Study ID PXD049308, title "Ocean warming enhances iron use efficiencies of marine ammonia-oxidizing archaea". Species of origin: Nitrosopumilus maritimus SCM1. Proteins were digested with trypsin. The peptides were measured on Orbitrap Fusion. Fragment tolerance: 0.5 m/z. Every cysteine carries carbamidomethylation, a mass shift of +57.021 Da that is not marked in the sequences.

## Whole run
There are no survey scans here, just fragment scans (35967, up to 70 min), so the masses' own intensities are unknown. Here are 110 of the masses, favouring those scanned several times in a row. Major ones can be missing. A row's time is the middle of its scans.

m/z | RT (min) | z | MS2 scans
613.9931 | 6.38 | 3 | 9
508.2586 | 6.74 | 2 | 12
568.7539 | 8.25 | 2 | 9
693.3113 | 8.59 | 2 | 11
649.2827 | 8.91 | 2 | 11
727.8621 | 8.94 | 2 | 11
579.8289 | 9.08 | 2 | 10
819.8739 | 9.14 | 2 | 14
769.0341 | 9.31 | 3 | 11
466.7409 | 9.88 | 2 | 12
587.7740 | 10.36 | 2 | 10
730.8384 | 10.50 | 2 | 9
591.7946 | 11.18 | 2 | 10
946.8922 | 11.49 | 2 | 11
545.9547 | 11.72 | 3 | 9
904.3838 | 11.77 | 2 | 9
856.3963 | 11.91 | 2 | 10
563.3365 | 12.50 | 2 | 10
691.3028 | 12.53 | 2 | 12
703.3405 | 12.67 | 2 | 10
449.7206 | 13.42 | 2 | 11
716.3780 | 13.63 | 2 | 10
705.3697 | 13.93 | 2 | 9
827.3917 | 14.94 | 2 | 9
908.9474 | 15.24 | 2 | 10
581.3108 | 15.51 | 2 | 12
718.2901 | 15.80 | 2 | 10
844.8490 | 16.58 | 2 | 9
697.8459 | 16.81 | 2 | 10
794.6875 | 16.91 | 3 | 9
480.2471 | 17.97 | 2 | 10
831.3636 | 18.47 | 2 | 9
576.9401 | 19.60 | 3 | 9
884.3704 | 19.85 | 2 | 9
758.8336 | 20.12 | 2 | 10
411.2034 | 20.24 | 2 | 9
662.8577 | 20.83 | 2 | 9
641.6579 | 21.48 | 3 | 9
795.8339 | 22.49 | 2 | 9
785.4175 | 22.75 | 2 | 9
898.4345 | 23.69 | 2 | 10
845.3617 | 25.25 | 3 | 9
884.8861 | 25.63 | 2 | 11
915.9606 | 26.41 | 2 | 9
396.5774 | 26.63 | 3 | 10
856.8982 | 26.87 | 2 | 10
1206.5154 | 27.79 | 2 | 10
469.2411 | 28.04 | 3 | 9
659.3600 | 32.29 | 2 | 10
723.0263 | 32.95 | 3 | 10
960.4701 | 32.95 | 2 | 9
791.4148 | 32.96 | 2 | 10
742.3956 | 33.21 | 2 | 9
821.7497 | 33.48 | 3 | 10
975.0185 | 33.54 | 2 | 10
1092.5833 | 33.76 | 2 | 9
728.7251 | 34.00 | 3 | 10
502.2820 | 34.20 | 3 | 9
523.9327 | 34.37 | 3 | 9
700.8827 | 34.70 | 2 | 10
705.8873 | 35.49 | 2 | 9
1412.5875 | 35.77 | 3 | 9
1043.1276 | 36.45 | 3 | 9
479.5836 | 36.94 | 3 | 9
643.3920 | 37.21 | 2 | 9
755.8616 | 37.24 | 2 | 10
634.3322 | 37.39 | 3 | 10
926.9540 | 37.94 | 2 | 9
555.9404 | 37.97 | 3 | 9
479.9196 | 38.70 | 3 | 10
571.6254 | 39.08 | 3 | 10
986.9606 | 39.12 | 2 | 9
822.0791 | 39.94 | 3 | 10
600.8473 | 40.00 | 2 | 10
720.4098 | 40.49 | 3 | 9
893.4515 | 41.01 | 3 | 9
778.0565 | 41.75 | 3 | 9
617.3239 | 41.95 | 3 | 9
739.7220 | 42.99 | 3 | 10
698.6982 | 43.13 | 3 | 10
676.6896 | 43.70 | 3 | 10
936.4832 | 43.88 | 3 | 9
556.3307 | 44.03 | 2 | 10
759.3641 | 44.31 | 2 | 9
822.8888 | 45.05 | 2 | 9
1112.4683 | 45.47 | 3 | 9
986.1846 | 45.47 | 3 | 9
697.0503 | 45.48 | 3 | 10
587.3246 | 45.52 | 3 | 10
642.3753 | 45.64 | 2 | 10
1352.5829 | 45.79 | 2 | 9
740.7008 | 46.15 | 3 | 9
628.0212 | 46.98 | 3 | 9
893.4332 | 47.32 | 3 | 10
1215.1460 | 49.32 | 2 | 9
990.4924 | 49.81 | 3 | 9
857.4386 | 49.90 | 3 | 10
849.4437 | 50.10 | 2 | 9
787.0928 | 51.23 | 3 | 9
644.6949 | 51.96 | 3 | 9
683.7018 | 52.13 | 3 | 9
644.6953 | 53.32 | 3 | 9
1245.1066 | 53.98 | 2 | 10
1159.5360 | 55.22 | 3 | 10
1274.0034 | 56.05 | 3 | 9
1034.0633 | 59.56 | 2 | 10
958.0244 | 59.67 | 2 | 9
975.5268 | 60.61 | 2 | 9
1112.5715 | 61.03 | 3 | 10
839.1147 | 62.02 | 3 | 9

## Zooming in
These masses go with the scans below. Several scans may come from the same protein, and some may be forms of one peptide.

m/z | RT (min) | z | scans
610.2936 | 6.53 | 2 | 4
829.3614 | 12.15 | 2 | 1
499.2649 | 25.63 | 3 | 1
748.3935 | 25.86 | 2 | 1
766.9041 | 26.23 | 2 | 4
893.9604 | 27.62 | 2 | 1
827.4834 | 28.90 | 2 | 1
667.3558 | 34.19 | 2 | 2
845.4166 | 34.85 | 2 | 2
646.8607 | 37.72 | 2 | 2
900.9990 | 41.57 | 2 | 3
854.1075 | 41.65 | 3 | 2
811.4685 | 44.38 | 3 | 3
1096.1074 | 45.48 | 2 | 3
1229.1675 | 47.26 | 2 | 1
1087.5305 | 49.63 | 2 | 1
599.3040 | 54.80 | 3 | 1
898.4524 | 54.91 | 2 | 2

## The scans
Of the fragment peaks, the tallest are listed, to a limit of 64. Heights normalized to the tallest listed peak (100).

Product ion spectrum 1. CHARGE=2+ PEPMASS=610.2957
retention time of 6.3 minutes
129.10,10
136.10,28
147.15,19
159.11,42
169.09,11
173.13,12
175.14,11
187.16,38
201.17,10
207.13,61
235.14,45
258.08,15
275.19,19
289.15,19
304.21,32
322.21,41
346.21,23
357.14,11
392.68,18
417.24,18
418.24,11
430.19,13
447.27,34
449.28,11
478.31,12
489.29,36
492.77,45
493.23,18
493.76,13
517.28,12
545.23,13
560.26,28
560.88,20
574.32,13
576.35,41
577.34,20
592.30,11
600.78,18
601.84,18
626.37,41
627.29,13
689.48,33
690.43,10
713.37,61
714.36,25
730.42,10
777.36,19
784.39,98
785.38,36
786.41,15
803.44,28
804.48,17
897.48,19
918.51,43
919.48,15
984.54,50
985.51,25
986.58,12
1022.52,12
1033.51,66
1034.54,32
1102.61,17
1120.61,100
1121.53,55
Peak labels: 147.15: y(1) +K, 275.19: y(2) +Q, 346.21: y(3) +A, 447.27: y(4) +T, 576.35: y(5) +E, 689.48: y(6) +L, 803.44: y(7) +N, 918.51: y(8) +D, 1033.51: y(9) +D, 517.28: y(9) 2+, 1120.61: y(10) +S, 560.88: y(10) 2+, 187.16: b(2) +VS, 417.24: b(4) +DD, 129.10: y(1)-H2O, 169.09: b(2)-H2O, 626.37: b(6)-H2O, 159.11: a(2), 577.34: y(5) 13C, 690.43: y(6) 13C, 804.48: y(7) 13C, 919.48: y(8) 13C, 1034.54: y(9) 13C, 1121.53: y(10) 13C
Assignment: VSDDNLETAQK - 0.99

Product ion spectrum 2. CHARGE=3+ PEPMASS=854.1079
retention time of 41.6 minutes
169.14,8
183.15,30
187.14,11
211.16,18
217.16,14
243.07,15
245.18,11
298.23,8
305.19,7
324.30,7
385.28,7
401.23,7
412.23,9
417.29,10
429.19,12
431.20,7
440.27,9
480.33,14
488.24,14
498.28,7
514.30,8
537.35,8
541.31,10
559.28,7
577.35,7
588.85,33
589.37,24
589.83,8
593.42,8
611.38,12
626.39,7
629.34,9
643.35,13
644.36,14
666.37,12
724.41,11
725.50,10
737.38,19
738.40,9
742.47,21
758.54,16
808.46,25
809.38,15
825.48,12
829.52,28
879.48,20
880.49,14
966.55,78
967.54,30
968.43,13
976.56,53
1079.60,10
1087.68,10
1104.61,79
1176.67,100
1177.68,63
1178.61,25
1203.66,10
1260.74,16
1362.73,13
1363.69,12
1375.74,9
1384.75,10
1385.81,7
Peak labels: 305.19: y(3) +ASK, 537.35: y(5) +TM, 666.37: y(6) +E, 737.38: y(7) +A, 808.46: y(8) +A, 879.48: y(9) +A, 440.27: y(9) 2+, 966.55: y(10) +S, 1079.60: y(11) +I, 1176.67: y(12) +P, 588.85: y(12) 2+, 1362.73: y(14) +GE, 245.18: b(2) +IM, 629.34: b(6), 742.47: b(7) +I, 1384.75: b(13), 644.36: y(13)-H2O 2+, 401.23: b(4)-H2O, 498.28: b(5)-H2O, 611.38: b(6)-H2O, 724.41: b(7)-H2O, 825.48: b(8)-H2O, 217.16: a(2) or y(2)-NH3, 738.40: y(7) 13C, 809.38: y(8) 13C, 880.49: y(9) 13C, 967.54: y(10) 13C, 1177.68: y(12) 13C, 1363.69: y(14) 13C, 1385.81: b(13) 13C
Assignment: IMSSPLITINQGEPISAAAETMASK - 0.99

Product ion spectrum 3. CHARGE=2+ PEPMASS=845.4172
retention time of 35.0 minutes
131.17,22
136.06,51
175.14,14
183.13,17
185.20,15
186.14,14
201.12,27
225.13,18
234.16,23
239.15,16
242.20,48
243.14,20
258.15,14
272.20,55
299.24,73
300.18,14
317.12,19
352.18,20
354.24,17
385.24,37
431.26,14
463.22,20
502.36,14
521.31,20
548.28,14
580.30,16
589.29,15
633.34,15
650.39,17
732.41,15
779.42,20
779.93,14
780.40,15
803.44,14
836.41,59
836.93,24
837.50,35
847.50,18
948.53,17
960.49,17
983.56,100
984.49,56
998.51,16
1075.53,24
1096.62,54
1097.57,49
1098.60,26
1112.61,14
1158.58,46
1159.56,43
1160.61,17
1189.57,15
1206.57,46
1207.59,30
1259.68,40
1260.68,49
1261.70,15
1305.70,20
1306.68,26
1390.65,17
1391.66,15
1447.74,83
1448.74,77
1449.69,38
Peak labels: 431.26: y(5), 633.34: y(7) +AM, 960.49: y(10) +DPD, 1075.53: y(11) +D, 1206.57: y(12) +M, 1305.70: y(13) +V, 201.12: b(2) +SL, 272.20: b(3) +A, 385.24: b(4) +L, 1259.68: b(12), 1189.57: y(12)-NH3, 183.13: b(2)-H2O, 836.41: p-H2O 2+, 1207.59: y(12) 13C
Assignment: SLALVMDDPDAMGAVGK - 0.98

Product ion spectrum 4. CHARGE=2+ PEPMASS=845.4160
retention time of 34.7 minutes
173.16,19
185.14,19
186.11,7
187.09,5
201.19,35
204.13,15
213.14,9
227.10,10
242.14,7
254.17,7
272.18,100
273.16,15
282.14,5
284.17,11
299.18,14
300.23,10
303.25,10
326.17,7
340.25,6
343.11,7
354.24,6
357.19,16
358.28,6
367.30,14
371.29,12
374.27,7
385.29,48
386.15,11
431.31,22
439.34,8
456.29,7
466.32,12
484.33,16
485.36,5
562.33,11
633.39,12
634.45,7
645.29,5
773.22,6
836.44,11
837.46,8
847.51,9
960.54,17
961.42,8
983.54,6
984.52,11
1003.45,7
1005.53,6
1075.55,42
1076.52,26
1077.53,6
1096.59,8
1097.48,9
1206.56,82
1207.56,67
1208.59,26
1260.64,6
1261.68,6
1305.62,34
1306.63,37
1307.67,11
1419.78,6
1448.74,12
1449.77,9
Same precursor as scan 3 and at about the same time. Recurring here: scan 3's b(3), b(4), y(5), y(7), y(10), y(11), y(12) and y(13).
Peak labels: 204.13: y(2) +GK, 303.25: y(3) +V, 374.27: y(4) +A, 431.31: y(5) +G, 562.33: y(6) +M, 633.39: y(7) +A, 960.54: y(10) +DPD, 1075.55: y(11) +D, 1206.56: y(12) +M, 1305.62: y(13) +V, 201.19: b(2) +SL, 272.18: b(3) +A, 385.29: b(4) +L, 484.33: b(5) +V, 254.17: b(3)-H2O, 367.30: b(4)-H2O, 466.32: b(5)-H2O, 173.16: a(2), 456.29: a(5), 357.19: y(4)-NH3 or a(4), 836.44: p-H2O 2+, 386.15: b(4) 13C, 485.36: b(5) 13C, 961.42: y(10) 13C, 1076.52: y(11) 13C, 1207.56: y(12) 13C
Assignment: SLALVMDDPDAMGAVGK - 0.99

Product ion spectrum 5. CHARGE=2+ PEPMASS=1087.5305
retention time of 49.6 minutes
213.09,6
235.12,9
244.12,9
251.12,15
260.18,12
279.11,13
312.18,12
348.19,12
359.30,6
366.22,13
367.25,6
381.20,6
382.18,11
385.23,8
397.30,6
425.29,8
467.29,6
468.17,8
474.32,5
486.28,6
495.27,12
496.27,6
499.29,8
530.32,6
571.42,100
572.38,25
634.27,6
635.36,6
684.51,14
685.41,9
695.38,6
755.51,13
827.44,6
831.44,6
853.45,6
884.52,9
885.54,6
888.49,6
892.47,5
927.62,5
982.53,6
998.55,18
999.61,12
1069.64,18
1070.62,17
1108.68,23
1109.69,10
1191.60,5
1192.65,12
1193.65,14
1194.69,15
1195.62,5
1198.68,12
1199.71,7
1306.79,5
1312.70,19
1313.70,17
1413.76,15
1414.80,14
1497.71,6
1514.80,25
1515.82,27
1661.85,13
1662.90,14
Peak labels: 260.18: y(2) +IK, 359.30: y(3) +V, 474.32: y(4) +D, 571.42: y(5) +P, 684.51: y(6) +L, 755.51: y(7) +A, 884.52: y(8) +E, 998.55: y(9) +N, 1069.64: y(10) +A, 1198.68: y(11) +E, 1312.70: y(12) +N, 1413.76: y(13) +T, 1514.80: y(14) +T, 1661.85: y(15) +F, 831.44: y(15) 2+, 279.11: b(2) +MF, 366.22: b(3) +S, 1497.71: y(14)-NH3, 348.19: b(3)-H2O, 495.27: b(4)-H2O, 251.12: a(2), 572.38: y(5) 13C, 885.54: y(8) 13C, 999.61: y(9) 13C, 1199.71: y(11) 13C, 1313.70: y(12) 13C, 1414.80: y(13) 13C, 1515.82: y(14) 13C, 1662.90: y(15) 13C
Assignment: MFSFFTTNEANEALPDVIK - 0.99

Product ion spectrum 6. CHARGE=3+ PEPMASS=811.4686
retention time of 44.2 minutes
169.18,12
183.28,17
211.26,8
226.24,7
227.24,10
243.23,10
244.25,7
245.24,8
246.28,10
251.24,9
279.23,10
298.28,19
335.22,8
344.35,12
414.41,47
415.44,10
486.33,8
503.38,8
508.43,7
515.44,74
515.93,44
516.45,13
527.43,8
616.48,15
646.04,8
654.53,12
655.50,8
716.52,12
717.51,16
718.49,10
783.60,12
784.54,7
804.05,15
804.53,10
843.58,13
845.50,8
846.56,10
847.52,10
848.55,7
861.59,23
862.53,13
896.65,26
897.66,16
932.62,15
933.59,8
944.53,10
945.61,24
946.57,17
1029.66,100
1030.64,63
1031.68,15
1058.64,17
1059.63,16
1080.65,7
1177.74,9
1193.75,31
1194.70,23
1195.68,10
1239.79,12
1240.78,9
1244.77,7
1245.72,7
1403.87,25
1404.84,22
Peak labels: 246.28: y(2) +VK, 414.41: y(4) +PA, 527.43: y(5) +I, 804.53: y(7) +NY, 861.59: y(8) +G, 932.62: y(9) +A, 1029.66: y(10) +P, 515.44: y(10) 2+, 1239.79: y(12) +PI, 654.53: b(6), 783.60: b(7) +E, 896.65: b(8) +L, 1193.75: b(11) +PEA, 646.04: b(12) 2+ +P, 1403.87: b(13) +I, 1058.64: b(20) 2+, 843.58: y(8)-H2O, 415.44: y(4) 13C, 784.54: b(7) 13C, 862.53: y(8) 13C, 897.66: b(8) 13C, 933.59: y(9) 13C, 1030.64: y(10) 13C, 1194.70: b(11) 13C, 1240.78: y(12) 13C, 1404.84: b(13) 13C
Assignment: LKELGIELPEAPIPAGNYIPAVK - 0.99

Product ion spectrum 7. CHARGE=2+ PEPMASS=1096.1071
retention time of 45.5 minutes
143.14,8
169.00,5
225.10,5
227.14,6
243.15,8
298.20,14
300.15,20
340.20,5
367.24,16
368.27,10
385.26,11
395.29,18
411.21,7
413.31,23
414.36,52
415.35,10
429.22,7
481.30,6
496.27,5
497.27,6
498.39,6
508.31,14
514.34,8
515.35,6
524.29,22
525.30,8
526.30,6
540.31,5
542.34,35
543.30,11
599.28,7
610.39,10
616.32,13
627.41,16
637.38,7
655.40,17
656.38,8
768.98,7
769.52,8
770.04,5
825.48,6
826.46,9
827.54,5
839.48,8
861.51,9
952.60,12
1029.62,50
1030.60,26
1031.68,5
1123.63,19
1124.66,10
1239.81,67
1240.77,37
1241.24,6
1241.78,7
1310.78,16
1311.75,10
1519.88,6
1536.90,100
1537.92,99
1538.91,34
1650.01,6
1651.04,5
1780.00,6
Relative to scan 6, the neutral mass is about 241.18 Da lighter. The peaks in common include that scan's y(4), y(8), y(10) and y(12). Moved by the same mass: that scan's b(6) to 413.31 (b(4) here), b(7) to 542.34 (b(5) here), b(8) to 655.40 (b(6) here), b(11) to 952.60 (b(9) here).
Peak labels: 414.36: y(4), 861.51: y(8), 1029.62: y(10) +PA, 1239.81: y(12) +PI, 1310.78: y(13) +A, 1536.90: y(15) +PE, 768.98: y(15) 2+, 1650.01: y(16) +L, 825.48: y(16) 2+, 243.15: b(2) +EL, 300.15: b(3) +G, 413.31: b(4) +I, 542.34: b(5) +E, 655.40: b(6) +L, 952.60: b(9) +PEA, 1519.88: y(15)-NH3, 225.10: b(2)-H2O, 395.29: b(4)-H2O, 524.29: b(5)-H2O, 637.38: b(6)-H2O, 385.26: a(4), 514.34: a(5), 627.41: a(6), 415.35: y(4) 13C, 543.30: b(5) 13C, 656.38: b(6) 13C, 1030.60: y(10) 13C, 1240.77: y(12) 13C, 1311.75: y(13) 13C, 1537.92: y(15) 13C, 1651.04: y(16) 13C
Assignment: ELGIELPEAPIPAGNYIPAVK - 0.99

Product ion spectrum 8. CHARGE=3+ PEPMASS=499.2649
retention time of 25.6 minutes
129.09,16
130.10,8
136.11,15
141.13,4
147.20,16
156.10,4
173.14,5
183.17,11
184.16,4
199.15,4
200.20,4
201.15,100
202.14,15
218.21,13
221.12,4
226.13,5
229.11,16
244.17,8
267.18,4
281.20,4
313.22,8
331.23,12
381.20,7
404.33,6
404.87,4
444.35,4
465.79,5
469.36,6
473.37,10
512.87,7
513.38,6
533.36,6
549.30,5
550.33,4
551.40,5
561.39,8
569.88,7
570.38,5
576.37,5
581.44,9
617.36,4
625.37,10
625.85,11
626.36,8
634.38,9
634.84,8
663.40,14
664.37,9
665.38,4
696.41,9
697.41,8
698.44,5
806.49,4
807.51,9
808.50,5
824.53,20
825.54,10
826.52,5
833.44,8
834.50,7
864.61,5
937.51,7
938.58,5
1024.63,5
Peak labels: 147.20: y(1) +K, 218.21: y(2) +A, 331.23: y(3) +I, 444.35: y(4) +I, 581.44: y(5) +H, 696.41: y(6) +D, 824.53: y(7) +Q, 937.51: y(8) +I, 469.36: y(8) 2+, 1024.63: y(9) +S, 512.87: y(9) 2+, 569.88: y(10) 2+ +N, 634.38: y(11) 2+ +E, 229.11: b(2) +DL, 129.09: y(1)-H2O, 806.49: y(7)-H2O, 807.51: y(7)-NH3, 625.37: y(11)-H2O 2+, 201.15: a(2), 808.50: y(7)-NH3 13C, 825.54: y(7) 13C, 938.58: y(8) 13C
Assignment: DLENSIQDHIIAK - 0.99

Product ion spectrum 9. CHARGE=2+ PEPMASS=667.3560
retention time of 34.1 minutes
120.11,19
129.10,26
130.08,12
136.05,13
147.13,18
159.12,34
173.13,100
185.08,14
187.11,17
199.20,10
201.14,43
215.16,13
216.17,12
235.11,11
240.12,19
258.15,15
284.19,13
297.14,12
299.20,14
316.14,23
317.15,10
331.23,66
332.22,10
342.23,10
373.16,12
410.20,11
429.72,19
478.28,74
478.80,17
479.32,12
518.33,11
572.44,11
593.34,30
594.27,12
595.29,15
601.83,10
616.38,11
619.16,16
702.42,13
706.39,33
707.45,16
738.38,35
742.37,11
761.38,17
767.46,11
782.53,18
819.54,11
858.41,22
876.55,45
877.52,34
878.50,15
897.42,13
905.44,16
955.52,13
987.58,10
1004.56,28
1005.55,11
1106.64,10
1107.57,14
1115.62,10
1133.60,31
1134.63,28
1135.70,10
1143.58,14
Peak labels: 147.13: y(1) +K, 331.23: y(3) +PS, 478.28: y(4) +F, 593.34: y(5) +D, 706.39: y(6) +L, 819.54: y(7) +L, 876.55: y(8) +G, 1004.56: y(9) +Q, 1133.60: y(10) +E, 201.14: b(2) +SI, 129.10: y(1)-H2O, 1115.62: y(10)-H2O, 173.13: a(2), 120.11: immonium F, 594.27: y(5) 13C, 707.45: y(6) 13C, 1005.55: y(9) 13C, 1134.63: y(10) 13C
Assignment: SIEQGLLDFPSK - 0.99

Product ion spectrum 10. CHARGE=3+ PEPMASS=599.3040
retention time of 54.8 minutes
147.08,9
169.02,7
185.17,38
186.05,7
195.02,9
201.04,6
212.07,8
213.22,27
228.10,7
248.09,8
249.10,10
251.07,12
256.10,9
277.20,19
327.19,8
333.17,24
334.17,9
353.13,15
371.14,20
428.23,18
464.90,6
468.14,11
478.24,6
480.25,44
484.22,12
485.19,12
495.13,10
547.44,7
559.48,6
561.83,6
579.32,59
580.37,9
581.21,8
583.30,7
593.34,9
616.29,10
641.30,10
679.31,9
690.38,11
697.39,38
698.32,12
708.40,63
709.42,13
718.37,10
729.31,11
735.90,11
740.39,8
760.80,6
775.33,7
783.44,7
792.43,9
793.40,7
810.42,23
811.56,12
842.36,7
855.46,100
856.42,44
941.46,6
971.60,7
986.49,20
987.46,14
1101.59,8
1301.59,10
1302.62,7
Peak labels: 147.08: y(1) +K, 333.17: y(3) +GE, 480.25: y(4) +F, 579.32: y(5) +V, 708.40: y(6) +E, 855.46: y(7) +F, 428.23: y(7) 2+, 986.49: y(8) +M, 1301.59: y(11) +SDL, 213.22: b(2) +VI, 327.19: b(3) +N, 697.39: b(7), 810.42: b(8) +L, 941.46: b(9) +M, 760.80: b(14) 2+, 690.38: y(6)-H2O, 783.44: y(14)-H2O 2+, 478.24: b(5)-NH3, 679.31: b(7)-H2O, 185.17: a(2), 792.43: y(14) 2+ or b(8)-H2O, 593.34: p-H2O 3+, 580.37: y(5) 13C, 698.32: b(7) 13C, 709.42: y(6) 13C, 811.56: b(8) 13C, 856.42: y(7) 13C, 987.46: y(8) 13C, 1302.62: y(11) 13C
Assignment: VINPASDLMFEVFGEK - 0.99

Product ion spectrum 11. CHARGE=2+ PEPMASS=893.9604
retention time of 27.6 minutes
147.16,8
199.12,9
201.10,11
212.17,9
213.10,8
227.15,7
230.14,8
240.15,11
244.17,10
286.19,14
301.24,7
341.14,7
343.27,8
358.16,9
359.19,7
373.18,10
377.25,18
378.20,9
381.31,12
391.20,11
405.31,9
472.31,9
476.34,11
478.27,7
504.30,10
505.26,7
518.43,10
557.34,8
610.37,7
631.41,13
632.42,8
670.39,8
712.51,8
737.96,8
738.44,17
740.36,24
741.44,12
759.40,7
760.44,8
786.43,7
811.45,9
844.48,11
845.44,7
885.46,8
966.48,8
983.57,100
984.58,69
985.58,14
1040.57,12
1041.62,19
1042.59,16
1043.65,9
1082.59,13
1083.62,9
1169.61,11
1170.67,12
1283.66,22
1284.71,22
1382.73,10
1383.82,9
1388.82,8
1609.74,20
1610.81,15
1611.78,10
Peak labels: 147.16: y(1) +K, 244.17: y(2) +P, 381.31: y(3) +H, 610.37: y(5) +TQ, 983.57: y(8) +PEF, 1082.59: y(9) +V, 1169.61: y(10) +S, 1283.66: y(11) +N, 1382.73: y(12) +V, 201.10: b(2) +LS, 405.31: b(4) +GF, 504.30: b(5) +V, 227.15: y(2)-NH3, 740.36: y(6)-NH3, 966.48: y(8)-NH3, 240.15: b(3)-H2O, 786.43: b(8)-H2O, 1388.82: b(13)-H2O, 230.14: a(3), 377.25: a(4), 476.34: a(5), 741.44: y(6)-NH3 13C, 984.58: y(8) 13C, 1083.62: y(9) 13C, 1284.71: y(11) 13C, 1383.82: y(12) 13C
Assignment: LSGFVNSVPEFTQHPK - 0.99

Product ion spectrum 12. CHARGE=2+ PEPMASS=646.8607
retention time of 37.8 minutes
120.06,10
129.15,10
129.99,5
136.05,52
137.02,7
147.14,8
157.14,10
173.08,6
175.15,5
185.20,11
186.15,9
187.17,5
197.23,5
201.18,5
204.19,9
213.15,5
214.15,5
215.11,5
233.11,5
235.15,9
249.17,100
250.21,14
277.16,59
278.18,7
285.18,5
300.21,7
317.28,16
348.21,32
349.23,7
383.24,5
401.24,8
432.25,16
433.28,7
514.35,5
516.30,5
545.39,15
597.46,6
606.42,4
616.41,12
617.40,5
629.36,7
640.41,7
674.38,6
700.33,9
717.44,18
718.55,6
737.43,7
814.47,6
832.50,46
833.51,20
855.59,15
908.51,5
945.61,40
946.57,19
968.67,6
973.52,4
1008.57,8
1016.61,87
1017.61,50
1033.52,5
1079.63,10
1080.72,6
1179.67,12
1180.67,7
Peak labels: 147.14: y(1) +K, 204.19: y(2) +G, 317.28: y(3) +L, 432.25: y(4) +D, 545.39: y(5) +L, 616.41: y(6) +A, 717.44: y(7) +T, 832.50: y(8) +D, 945.61: y(9) +L, 1016.61: y(10) +A, 1179.67: y(11) +Y, 277.16: b(2) +LY, 348.21: b(3) +A, 129.15: y(1)-H2O, 300.21: y(3)-NH3, 700.33: y(7)-NH3, 814.47: y(8)-H2O, 249.17: a(2), 136.05: immonium Y, 617.40: y(6) 13C, 718.55: y(7) 13C, 833.51: y(8) 13C, 946.57: y(9) 13C, 1017.61: y(10) 13C, 1180.67: y(11) 13C
Assignment: LYALDTALDLGK - 0.99

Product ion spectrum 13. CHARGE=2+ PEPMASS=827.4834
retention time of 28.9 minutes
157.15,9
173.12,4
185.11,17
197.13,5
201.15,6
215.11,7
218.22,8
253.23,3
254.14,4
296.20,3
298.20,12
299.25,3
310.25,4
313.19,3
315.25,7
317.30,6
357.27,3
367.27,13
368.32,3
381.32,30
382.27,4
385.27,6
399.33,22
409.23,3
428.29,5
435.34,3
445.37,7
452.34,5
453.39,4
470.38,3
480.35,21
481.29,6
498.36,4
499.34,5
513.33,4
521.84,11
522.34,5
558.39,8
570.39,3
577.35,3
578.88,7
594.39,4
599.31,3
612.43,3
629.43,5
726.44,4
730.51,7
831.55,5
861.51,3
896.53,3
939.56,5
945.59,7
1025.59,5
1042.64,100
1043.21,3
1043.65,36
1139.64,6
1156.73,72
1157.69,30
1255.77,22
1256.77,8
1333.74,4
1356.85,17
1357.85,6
Peak labels: 218.22: y(2) +AK, 317.30: y(3) +V, 445.37: y(4) +Q, 558.39: y(5) +L, 629.43: y(6) +A, 730.51: y(7) +T, 831.55: y(8) +T, 945.59: y(9) +N, 1042.64: y(10) +P, 521.84: y(10) 2+, 1156.73: y(11) +N, 578.88: y(11) 2+, 1255.77: y(12) +V, 1356.85: y(13) +T, 185.11: b(2) +AL, 298.20: b(3) +I, 399.33: b(4) +T, 498.36: b(5) +V, 201.15: y(2)-NH3, 428.29: y(4)-NH3, 1139.64: y(11)-NH3, 381.32: b(4)-H2O, 480.35: b(5)-H2O, 594.39: b(6)-H2O, 157.15: a(2), 470.38: a(5), 896.53: a(9), 481.29: b(5)-H2O 13C, 1157.69: y(11) 13C, 1256.77: y(12) 13C, 1357.85: y(13) 13C
Assignment: ALITVNPNTTALQVAK - 0.99

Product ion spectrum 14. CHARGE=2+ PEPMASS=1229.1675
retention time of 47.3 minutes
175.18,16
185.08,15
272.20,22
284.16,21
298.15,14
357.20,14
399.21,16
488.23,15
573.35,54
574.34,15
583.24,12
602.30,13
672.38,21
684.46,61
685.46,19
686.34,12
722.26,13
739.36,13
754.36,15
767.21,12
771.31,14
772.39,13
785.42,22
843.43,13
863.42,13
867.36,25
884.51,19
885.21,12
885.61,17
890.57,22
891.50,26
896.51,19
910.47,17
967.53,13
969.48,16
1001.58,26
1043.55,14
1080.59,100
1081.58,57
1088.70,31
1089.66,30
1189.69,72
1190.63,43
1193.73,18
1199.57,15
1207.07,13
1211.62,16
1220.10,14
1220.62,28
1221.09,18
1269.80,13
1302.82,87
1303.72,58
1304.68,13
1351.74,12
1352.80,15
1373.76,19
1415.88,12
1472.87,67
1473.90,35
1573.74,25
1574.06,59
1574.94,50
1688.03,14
Peak labels: 573.35: y(5), 672.38: y(6) +V, 785.42: y(7) +L, 1001.58: y(9) +TD, 1088.70: y(10) +S, 1189.69: y(11) +T, 1302.82: y(12) +I, 1415.88: y(13) +I, 1472.87: y(14) +G, 1574.06: y(15) +T, 185.08: b(2) +LA, 284.16: b(3) +V, 771.31: b(8), 884.51: b(9) +I, 583.24: b(6)-NH3, 754.36: b(8)-NH3, 867.36: b(9)-NH3, 967.53: b(10)-H2O, 1351.74: b(14)-H2O, 1352.80: b(14)-NH3, 1220.10: p-H2O 2+, 574.34: y(5) 13C, 1190.63: y(11) 13C, 1303.72: y(12) 13C, 1473.90: y(14) 13C, 1574.94: y(15) 13C
Assignment: LAVSDNGNITGIITSTDLVNQLAK - 0.99

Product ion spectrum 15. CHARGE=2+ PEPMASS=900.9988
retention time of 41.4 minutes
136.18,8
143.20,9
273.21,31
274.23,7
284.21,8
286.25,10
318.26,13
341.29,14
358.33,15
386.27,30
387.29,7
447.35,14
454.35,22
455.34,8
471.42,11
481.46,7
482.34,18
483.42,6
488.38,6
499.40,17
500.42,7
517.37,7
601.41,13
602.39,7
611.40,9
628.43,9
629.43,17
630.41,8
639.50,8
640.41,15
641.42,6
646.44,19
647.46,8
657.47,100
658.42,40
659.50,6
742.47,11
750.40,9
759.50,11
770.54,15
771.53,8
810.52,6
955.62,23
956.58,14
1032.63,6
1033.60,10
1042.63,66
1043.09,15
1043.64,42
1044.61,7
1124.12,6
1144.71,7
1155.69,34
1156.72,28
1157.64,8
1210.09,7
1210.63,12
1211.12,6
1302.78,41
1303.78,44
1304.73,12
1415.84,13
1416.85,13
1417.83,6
Peak labels: 318.26: y(3) +NGK, 447.35: y(4) +E, 657.47: y(6) +PL, 770.54: y(7) +I, 955.62: y(9) +GQ, 1042.63: y(10) +S, 1155.69: y(11) +I, 1302.78: y(12) +F, 1415.84: y(13) +L, 273.21: b(3) +TGN, 386.27: b(4) +L, 499.40: b(5) +L, 646.44: b(6) +F, 759.50: b(7) +I, 1144.71: b(11), 639.50: y(6)-H2O, 640.41: y(6)-NH3, 481.46: b(5)-H2O, 482.34: b(5)-NH3, 628.43: b(6)-H2O, 629.43: b(6)-NH3, 742.47: b(7)-NH3, 358.33: a(4), 471.42: a(5), 387.29: b(4) 13C, 483.42: b(5)-NH3 13C, 500.42: b(5) 13C, 630.41: b(6)-NH3 13C, 641.42: y(6)-NH3 13C, 647.46: b(6) 13C, 658.42: y(6) 13C, 771.53: y(7) 13C, 956.58: y(9) 13C, 1156.72: y(11) 13C, 1416.85: y(13) 13C
Assignment: TGNLLFISGQIPLENGK - 0.99

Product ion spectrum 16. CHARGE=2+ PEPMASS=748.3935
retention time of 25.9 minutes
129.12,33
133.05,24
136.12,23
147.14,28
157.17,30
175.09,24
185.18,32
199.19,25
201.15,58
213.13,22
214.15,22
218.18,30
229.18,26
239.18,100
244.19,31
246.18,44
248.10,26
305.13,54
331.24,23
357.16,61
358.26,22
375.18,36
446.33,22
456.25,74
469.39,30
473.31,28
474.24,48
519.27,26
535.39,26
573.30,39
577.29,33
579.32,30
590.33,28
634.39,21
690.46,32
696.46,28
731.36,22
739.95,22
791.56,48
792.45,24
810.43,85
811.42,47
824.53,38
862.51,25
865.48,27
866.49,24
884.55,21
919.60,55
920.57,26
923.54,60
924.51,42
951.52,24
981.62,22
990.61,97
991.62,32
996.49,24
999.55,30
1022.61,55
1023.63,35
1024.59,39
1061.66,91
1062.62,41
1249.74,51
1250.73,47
The same neutral mass as scan 8, in a different charge state and at about the same time. Shared peaks include that scan's y(1), y(2), y(3), y(6), y(7), y(8) 2+, y(9) and y(11) 2+.
Peak labels: 147.14: y(1) +K, 218.18: y(2) +A, 331.24: y(3) +I, 696.46: y(6) +DHI, 824.53: y(7) +Q, 469.39: y(8) 2+ +I, 1024.59: y(9) +S, 634.39: y(11) 2+ +EN, 229.18: b(2) +DL, 129.12: y(1)-H2O, 201.15: a(2)
Assignment: DLENSIQDHIIAK - 0.99

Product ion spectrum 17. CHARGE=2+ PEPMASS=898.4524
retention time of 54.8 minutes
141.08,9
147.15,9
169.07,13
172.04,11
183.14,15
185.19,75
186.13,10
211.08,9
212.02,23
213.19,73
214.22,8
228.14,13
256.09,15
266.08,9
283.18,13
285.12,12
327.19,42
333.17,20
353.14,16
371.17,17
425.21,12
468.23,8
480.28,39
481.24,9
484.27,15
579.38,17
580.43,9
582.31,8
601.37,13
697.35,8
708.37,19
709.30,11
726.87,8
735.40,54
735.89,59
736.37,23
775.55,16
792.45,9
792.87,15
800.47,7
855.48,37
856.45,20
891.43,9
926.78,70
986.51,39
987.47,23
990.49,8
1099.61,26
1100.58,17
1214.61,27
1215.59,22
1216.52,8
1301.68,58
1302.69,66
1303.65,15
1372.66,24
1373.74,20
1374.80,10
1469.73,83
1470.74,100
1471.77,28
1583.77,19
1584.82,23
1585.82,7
Same neutral mass as scan 10, in a different charge state and at about the same time. The peaks in common include that scan's y(1), y(3), y(4), y(5), y(6), y(7), y(8) and y(11).
Peak labels: 147.15: y(1) +K, 333.17: y(3) +GE, 480.28: y(4) +F, 579.38: y(5) +V, 708.37: y(6) +E, 855.48: y(7) +F, 986.51: y(8) +M, 1099.61: y(9) +L, 1214.61: y(10) +D, 1301.68: y(11) +S, 1372.66: y(12) +A, 1469.73: y(13) +P, 735.40: y(13) 2+, 1583.77: y(14) +N, 792.87: y(14) 2+, 213.19: b(2) +VI, 327.19: b(3) +N, 582.31: b(6) +PAS, 697.35: b(7) +D, 185.19: a(2), 481.24: y(4) 13C, 709.30: y(6) 13C, 856.45: y(7) 13C, 987.47: y(8) 13C, 1100.58: y(9) 13C, 1215.59: y(10) 13C, 1373.74: y(12) 13C, 1584.82: y(14) 13C
Assignment: VINPASDLMFEVFGEK - 0.99

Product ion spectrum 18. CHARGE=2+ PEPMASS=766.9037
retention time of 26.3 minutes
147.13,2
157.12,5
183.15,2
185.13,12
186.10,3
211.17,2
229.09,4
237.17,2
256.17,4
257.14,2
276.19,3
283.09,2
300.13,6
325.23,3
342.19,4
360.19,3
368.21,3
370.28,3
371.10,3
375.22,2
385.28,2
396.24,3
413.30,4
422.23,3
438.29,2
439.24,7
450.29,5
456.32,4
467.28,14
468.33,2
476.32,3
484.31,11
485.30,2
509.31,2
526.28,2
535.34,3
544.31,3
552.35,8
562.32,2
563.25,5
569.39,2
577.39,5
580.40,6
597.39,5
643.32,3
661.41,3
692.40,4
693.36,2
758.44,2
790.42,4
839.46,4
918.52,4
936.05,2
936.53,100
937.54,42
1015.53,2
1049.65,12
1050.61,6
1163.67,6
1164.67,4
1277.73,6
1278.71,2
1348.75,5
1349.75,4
Peak labels: 147.13: y(1) +K, 276.19: y(2) +E, 375.22: y(3) +V, 476.32: y(4) +T, 577.39: y(5) +T, 692.40: y(6) +D, 839.46: y(7) +F, 936.53: y(8) +P, 1049.65: y(9) +L, 1163.67: y(10) +N, 1277.73: y(11) +N, 1348.75: y(12) +A, 185.13: b(2) +IA, 256.17: b(3) +A, 370.28: b(4) +N, 484.31: b(5) +N, 597.39: b(6) +L, 918.52: y(8)-H2O, 467.28: b(5)-NH3, 580.40: b(6)-NH3, 157.12: a(2), 342.19: a(4), 456.32: a(5), 468.33: b(5)-NH3 13C, 485.30: b(5) 13C, 693.36: y(6) 13C, 937.54: y(8) 13C, 1050.61: y(9) 13C, 1164.67: y(10) 13C, 1278.71: y(11) 13C, 1349.75: y(12) 13C
Assignment: IAANNLPFDTTVEK - 0.99

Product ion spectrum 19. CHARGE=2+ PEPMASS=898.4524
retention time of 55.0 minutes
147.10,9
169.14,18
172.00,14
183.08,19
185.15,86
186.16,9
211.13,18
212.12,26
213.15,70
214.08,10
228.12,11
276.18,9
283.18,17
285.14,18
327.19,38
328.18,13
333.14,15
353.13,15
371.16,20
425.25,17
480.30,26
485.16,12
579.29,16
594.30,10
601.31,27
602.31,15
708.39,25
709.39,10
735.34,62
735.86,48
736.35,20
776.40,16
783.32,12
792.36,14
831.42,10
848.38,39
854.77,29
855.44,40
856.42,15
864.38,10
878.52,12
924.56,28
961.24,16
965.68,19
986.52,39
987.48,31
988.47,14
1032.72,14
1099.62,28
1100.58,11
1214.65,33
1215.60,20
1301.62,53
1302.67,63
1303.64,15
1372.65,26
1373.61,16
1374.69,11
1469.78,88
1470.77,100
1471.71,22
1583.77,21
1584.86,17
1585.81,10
The same precursor as scan 17 and at about the same time. Recurring here: that scan's y(8), y(9), y(10), y(11), y(12), y(13), y(13) 2+ and y(14).
Peak labels: 147.10: y(1) +K, 276.18: y(2) +E, 333.14: y(3) +G, 480.30: y(4) +F, 579.29: y(5) +V, 708.39: y(6) +E, 855.44: y(7) +F, 986.52: y(8) +M, 1099.62: y(9) +L, 1214.65: y(10) +D, 1301.62: y(11) +S, 1372.65: y(12) +A, 1469.78: y(13) +P, 735.34: y(13) 2+, 1583.77: y(14) +N, 213.15: b(2) +VI, 327.19: b(3) +N, 924.56: b(9)-NH3, 185.15: a(2), 792.36: y(14) 2+ or b(8)-H2O, 709.39: y(6) 13C, 856.42: y(7) 13C, 1100.58: y(9) 13C, 1215.60: y(10) 13C, 1373.61: y(12) 13C, 1470.77: y(13) 13C, 1584.86: y(14) 13C
Assignment: VINPASDLMFEVFGEK - 0.99

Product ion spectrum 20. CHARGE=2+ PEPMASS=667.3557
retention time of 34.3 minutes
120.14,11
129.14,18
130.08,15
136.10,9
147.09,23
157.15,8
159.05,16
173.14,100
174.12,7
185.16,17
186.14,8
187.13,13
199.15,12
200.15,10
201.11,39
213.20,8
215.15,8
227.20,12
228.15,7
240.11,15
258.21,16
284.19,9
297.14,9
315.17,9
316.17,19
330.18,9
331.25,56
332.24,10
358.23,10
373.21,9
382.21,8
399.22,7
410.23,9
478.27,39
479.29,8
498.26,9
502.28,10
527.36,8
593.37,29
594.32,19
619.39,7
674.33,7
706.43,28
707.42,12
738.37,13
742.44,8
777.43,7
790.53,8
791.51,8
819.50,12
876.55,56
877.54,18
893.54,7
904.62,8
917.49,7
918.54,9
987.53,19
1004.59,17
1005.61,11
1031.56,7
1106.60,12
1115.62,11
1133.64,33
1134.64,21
Same precursor as scan 9 and at about the same time. Shared peaks include that scan's y(3), y(4), y(5), y(6), y(7), y(8), y(9) and y(10).
Peak labels: 147.09: y(1) +K, 331.25: y(3) +PS, 478.27: y(4) +F, 593.37: y(5) +D, 706.43: y(6) +L, 819.50: y(7) +L, 410.23: y(7) 2+, 876.55: y(8) +G, 1004.59: y(9) +Q, 1133.64: y(10) +E, 201.11: b(2) +SI, 330.18: b(3) +E, 129.14: y(1)-H2O, 987.53: y(9)-NH3, 1115.62: y(10)-H2O, 498.26: b(5)-NH3, 173.14: a(2), 120.14: immonium F, 479.29: y(4) 13C, 707.42: y(6) 13C, 877.54: y(8) 13C, 1005.61: y(9) 13C, 1134.64: y(10) 13C
Assignment: SIEQGLLDFPSK - 0.99

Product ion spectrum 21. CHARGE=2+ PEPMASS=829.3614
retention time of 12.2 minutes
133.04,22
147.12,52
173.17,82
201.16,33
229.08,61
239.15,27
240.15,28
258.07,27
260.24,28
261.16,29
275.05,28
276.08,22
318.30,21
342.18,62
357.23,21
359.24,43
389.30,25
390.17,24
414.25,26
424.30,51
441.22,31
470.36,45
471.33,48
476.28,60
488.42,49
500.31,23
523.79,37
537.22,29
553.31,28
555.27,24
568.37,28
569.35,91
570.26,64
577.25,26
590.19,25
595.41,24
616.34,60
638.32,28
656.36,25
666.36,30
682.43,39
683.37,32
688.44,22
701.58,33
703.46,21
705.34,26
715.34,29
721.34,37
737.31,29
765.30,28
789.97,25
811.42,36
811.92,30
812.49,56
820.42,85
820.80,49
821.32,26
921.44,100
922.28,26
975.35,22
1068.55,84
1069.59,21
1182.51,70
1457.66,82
Peak labels: 147.12: y(1) +K, 261.16: y(2) +N, 389.30: y(3) +Q, 476.28: y(4) +S, 577.25: y(5) +T, 705.34: y(6) +Q, 921.44: y(8) +TD, 1068.55: y(9) +F, 1457.66: y(12) +DCN, 201.16: b(2) +SI, 590.19: b(5) +DCN, 737.31: b(6) +F, 688.44: y(6)-NH3, 173.17: a(2), 1182.51: y(10) or b(10), 922.28: y(8) 13C, 1069.59: y(9) 13C
Assignment: SIDCNFTDQTSQNK - 0.99

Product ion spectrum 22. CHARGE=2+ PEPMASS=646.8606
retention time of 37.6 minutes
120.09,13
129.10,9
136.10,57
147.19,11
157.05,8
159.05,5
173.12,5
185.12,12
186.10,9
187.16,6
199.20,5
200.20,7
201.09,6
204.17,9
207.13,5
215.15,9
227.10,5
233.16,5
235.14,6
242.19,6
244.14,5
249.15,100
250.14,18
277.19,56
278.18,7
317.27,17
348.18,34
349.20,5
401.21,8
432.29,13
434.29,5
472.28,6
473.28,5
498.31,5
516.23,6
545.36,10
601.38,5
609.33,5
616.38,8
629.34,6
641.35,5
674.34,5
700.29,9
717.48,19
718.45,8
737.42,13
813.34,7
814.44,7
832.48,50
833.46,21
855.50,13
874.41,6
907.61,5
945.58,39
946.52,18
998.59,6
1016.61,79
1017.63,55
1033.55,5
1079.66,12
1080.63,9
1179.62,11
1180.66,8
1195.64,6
The same precursor as scan 12 and at about the same time. Shared peaks include that scan's y(4), y(5), y(6), y(7), y(8), y(9), y(10) and y(11).
Peak labels: 147.19: y(1) +K, 204.17: y(2) +G, 317.27: y(3) +L, 432.29: y(4) +D, 545.36: y(5) +L, 616.38: y(6) +A, 717.48: y(7) +T, 832.48: y(8) +D, 945.58: y(9) +L, 1016.61: y(10) +A, 1179.62: y(11) +Y, 277.19: b(2) +LY, 348.18: b(3) +A, 129.10: y(1)-H2O, 814.44: y(8)-H2O, 998.59: y(10)-H2O, 249.15: a(2), 136.10: immonium Y, 718.45: y(7) 13C, 833.46: y(8) 13C, 946.52: y(9) 13C, 1017.63: y(10) 13C, 1180.66: y(11) 13C
Assignment: LYALDTALDLGK - 0.99

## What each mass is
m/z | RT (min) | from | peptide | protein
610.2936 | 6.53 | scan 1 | VSDDNLETAQK | Endoribonuclease L-PSP (A9A4L0)
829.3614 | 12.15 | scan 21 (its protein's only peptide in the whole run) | SIDCNFTDQTSQNK | Uncharacterized protein (A9A4B1) (rests on one peptide)
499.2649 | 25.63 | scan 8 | DLENSIQDHIIAK | PEBP family protein (A9A113)
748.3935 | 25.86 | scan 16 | DLENSIQDHIIAK | PEBP family protein (A9A113)
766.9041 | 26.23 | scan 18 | IAANNLPFDTTVEK | Signal-transduction protein with CBS domains (A9A251)
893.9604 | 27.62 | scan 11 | LSGFVNSVPEFTQHPK | Endoribonuclease L-PSP (A9A4L0)
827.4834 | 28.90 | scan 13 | ALITVNPNTTALQVAK | Signal-transduction protein with CBS domains (A9A251)
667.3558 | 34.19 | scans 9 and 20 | SIEQGLLDFPSK | DUF2203 domain-containing protein (A9A2C4)
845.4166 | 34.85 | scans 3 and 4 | SLALVMDDPDAMGAVGK | PEBP family protein (A9A113)
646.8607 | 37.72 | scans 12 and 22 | LYALDTALDLGK | PEBP family protein (A9A113)
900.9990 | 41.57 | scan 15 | TGNLLFISGQIPLENGK | Endoribonuclease L-PSP (A9A4L0)
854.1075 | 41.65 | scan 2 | IMSSPLITINQGEPISAAAETMASK | Signal-transduction protein with CBS domains (A9A251)
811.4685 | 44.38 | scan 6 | LKELGIELPEAPIPAGNYIPAVK | Endoribonuclease L-PSP (A9A4L0)
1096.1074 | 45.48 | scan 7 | ELGIELPEAPIPAGNYIPAVK | Endoribonuclease L-PSP (A9A4L0)
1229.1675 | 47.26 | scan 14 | LAVSDNGNITGIITSTDLVNQLAK | Signal-transduction protein with CBS domains (A9A251)
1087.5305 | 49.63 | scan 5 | MFSFFTTNEANEALPDVIK | DUF2203 domain-containing protein (A9A2C4)
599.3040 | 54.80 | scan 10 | VINPASDLMFEVFGEK | Endoribonuclease L-PSP (A9A4L0)
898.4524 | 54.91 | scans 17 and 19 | VINPASDLMFEVFGEK | Endoribonuclease L-PSP (A9A4L0)

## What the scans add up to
- Scans 1, 6, 7, 10, 11, 15, 17 and 19: 6 peptides of Endoribonuclease L-PSP (Nmar_1092, A9A4L0). These scans cover residues 6-45, 52-62 and 91-122 of its 151 residues.
- Scans 2, 13, 14 and 18: 4 peptides of Signal-transduction protein with CBS domains (Nmar_0568, A9A251). These scans cover residues 21-36, 67-105 and 110-133 of its 133 residues.
- Scans 3, 4, 8, 12, 16 and 22: 3 peptides of PEBP family protein (Nmar_0074, A9A113). These scans cover residues 40-56, 110-121 and 127-139 of its 149 residues.
- Scans 5, 9 and 20: 2 peptides of DUF2203 domain-containing protein (Nmar_0939, A9A2C4). These scans cover residues 1-19 and 81-92 of its 133 residues.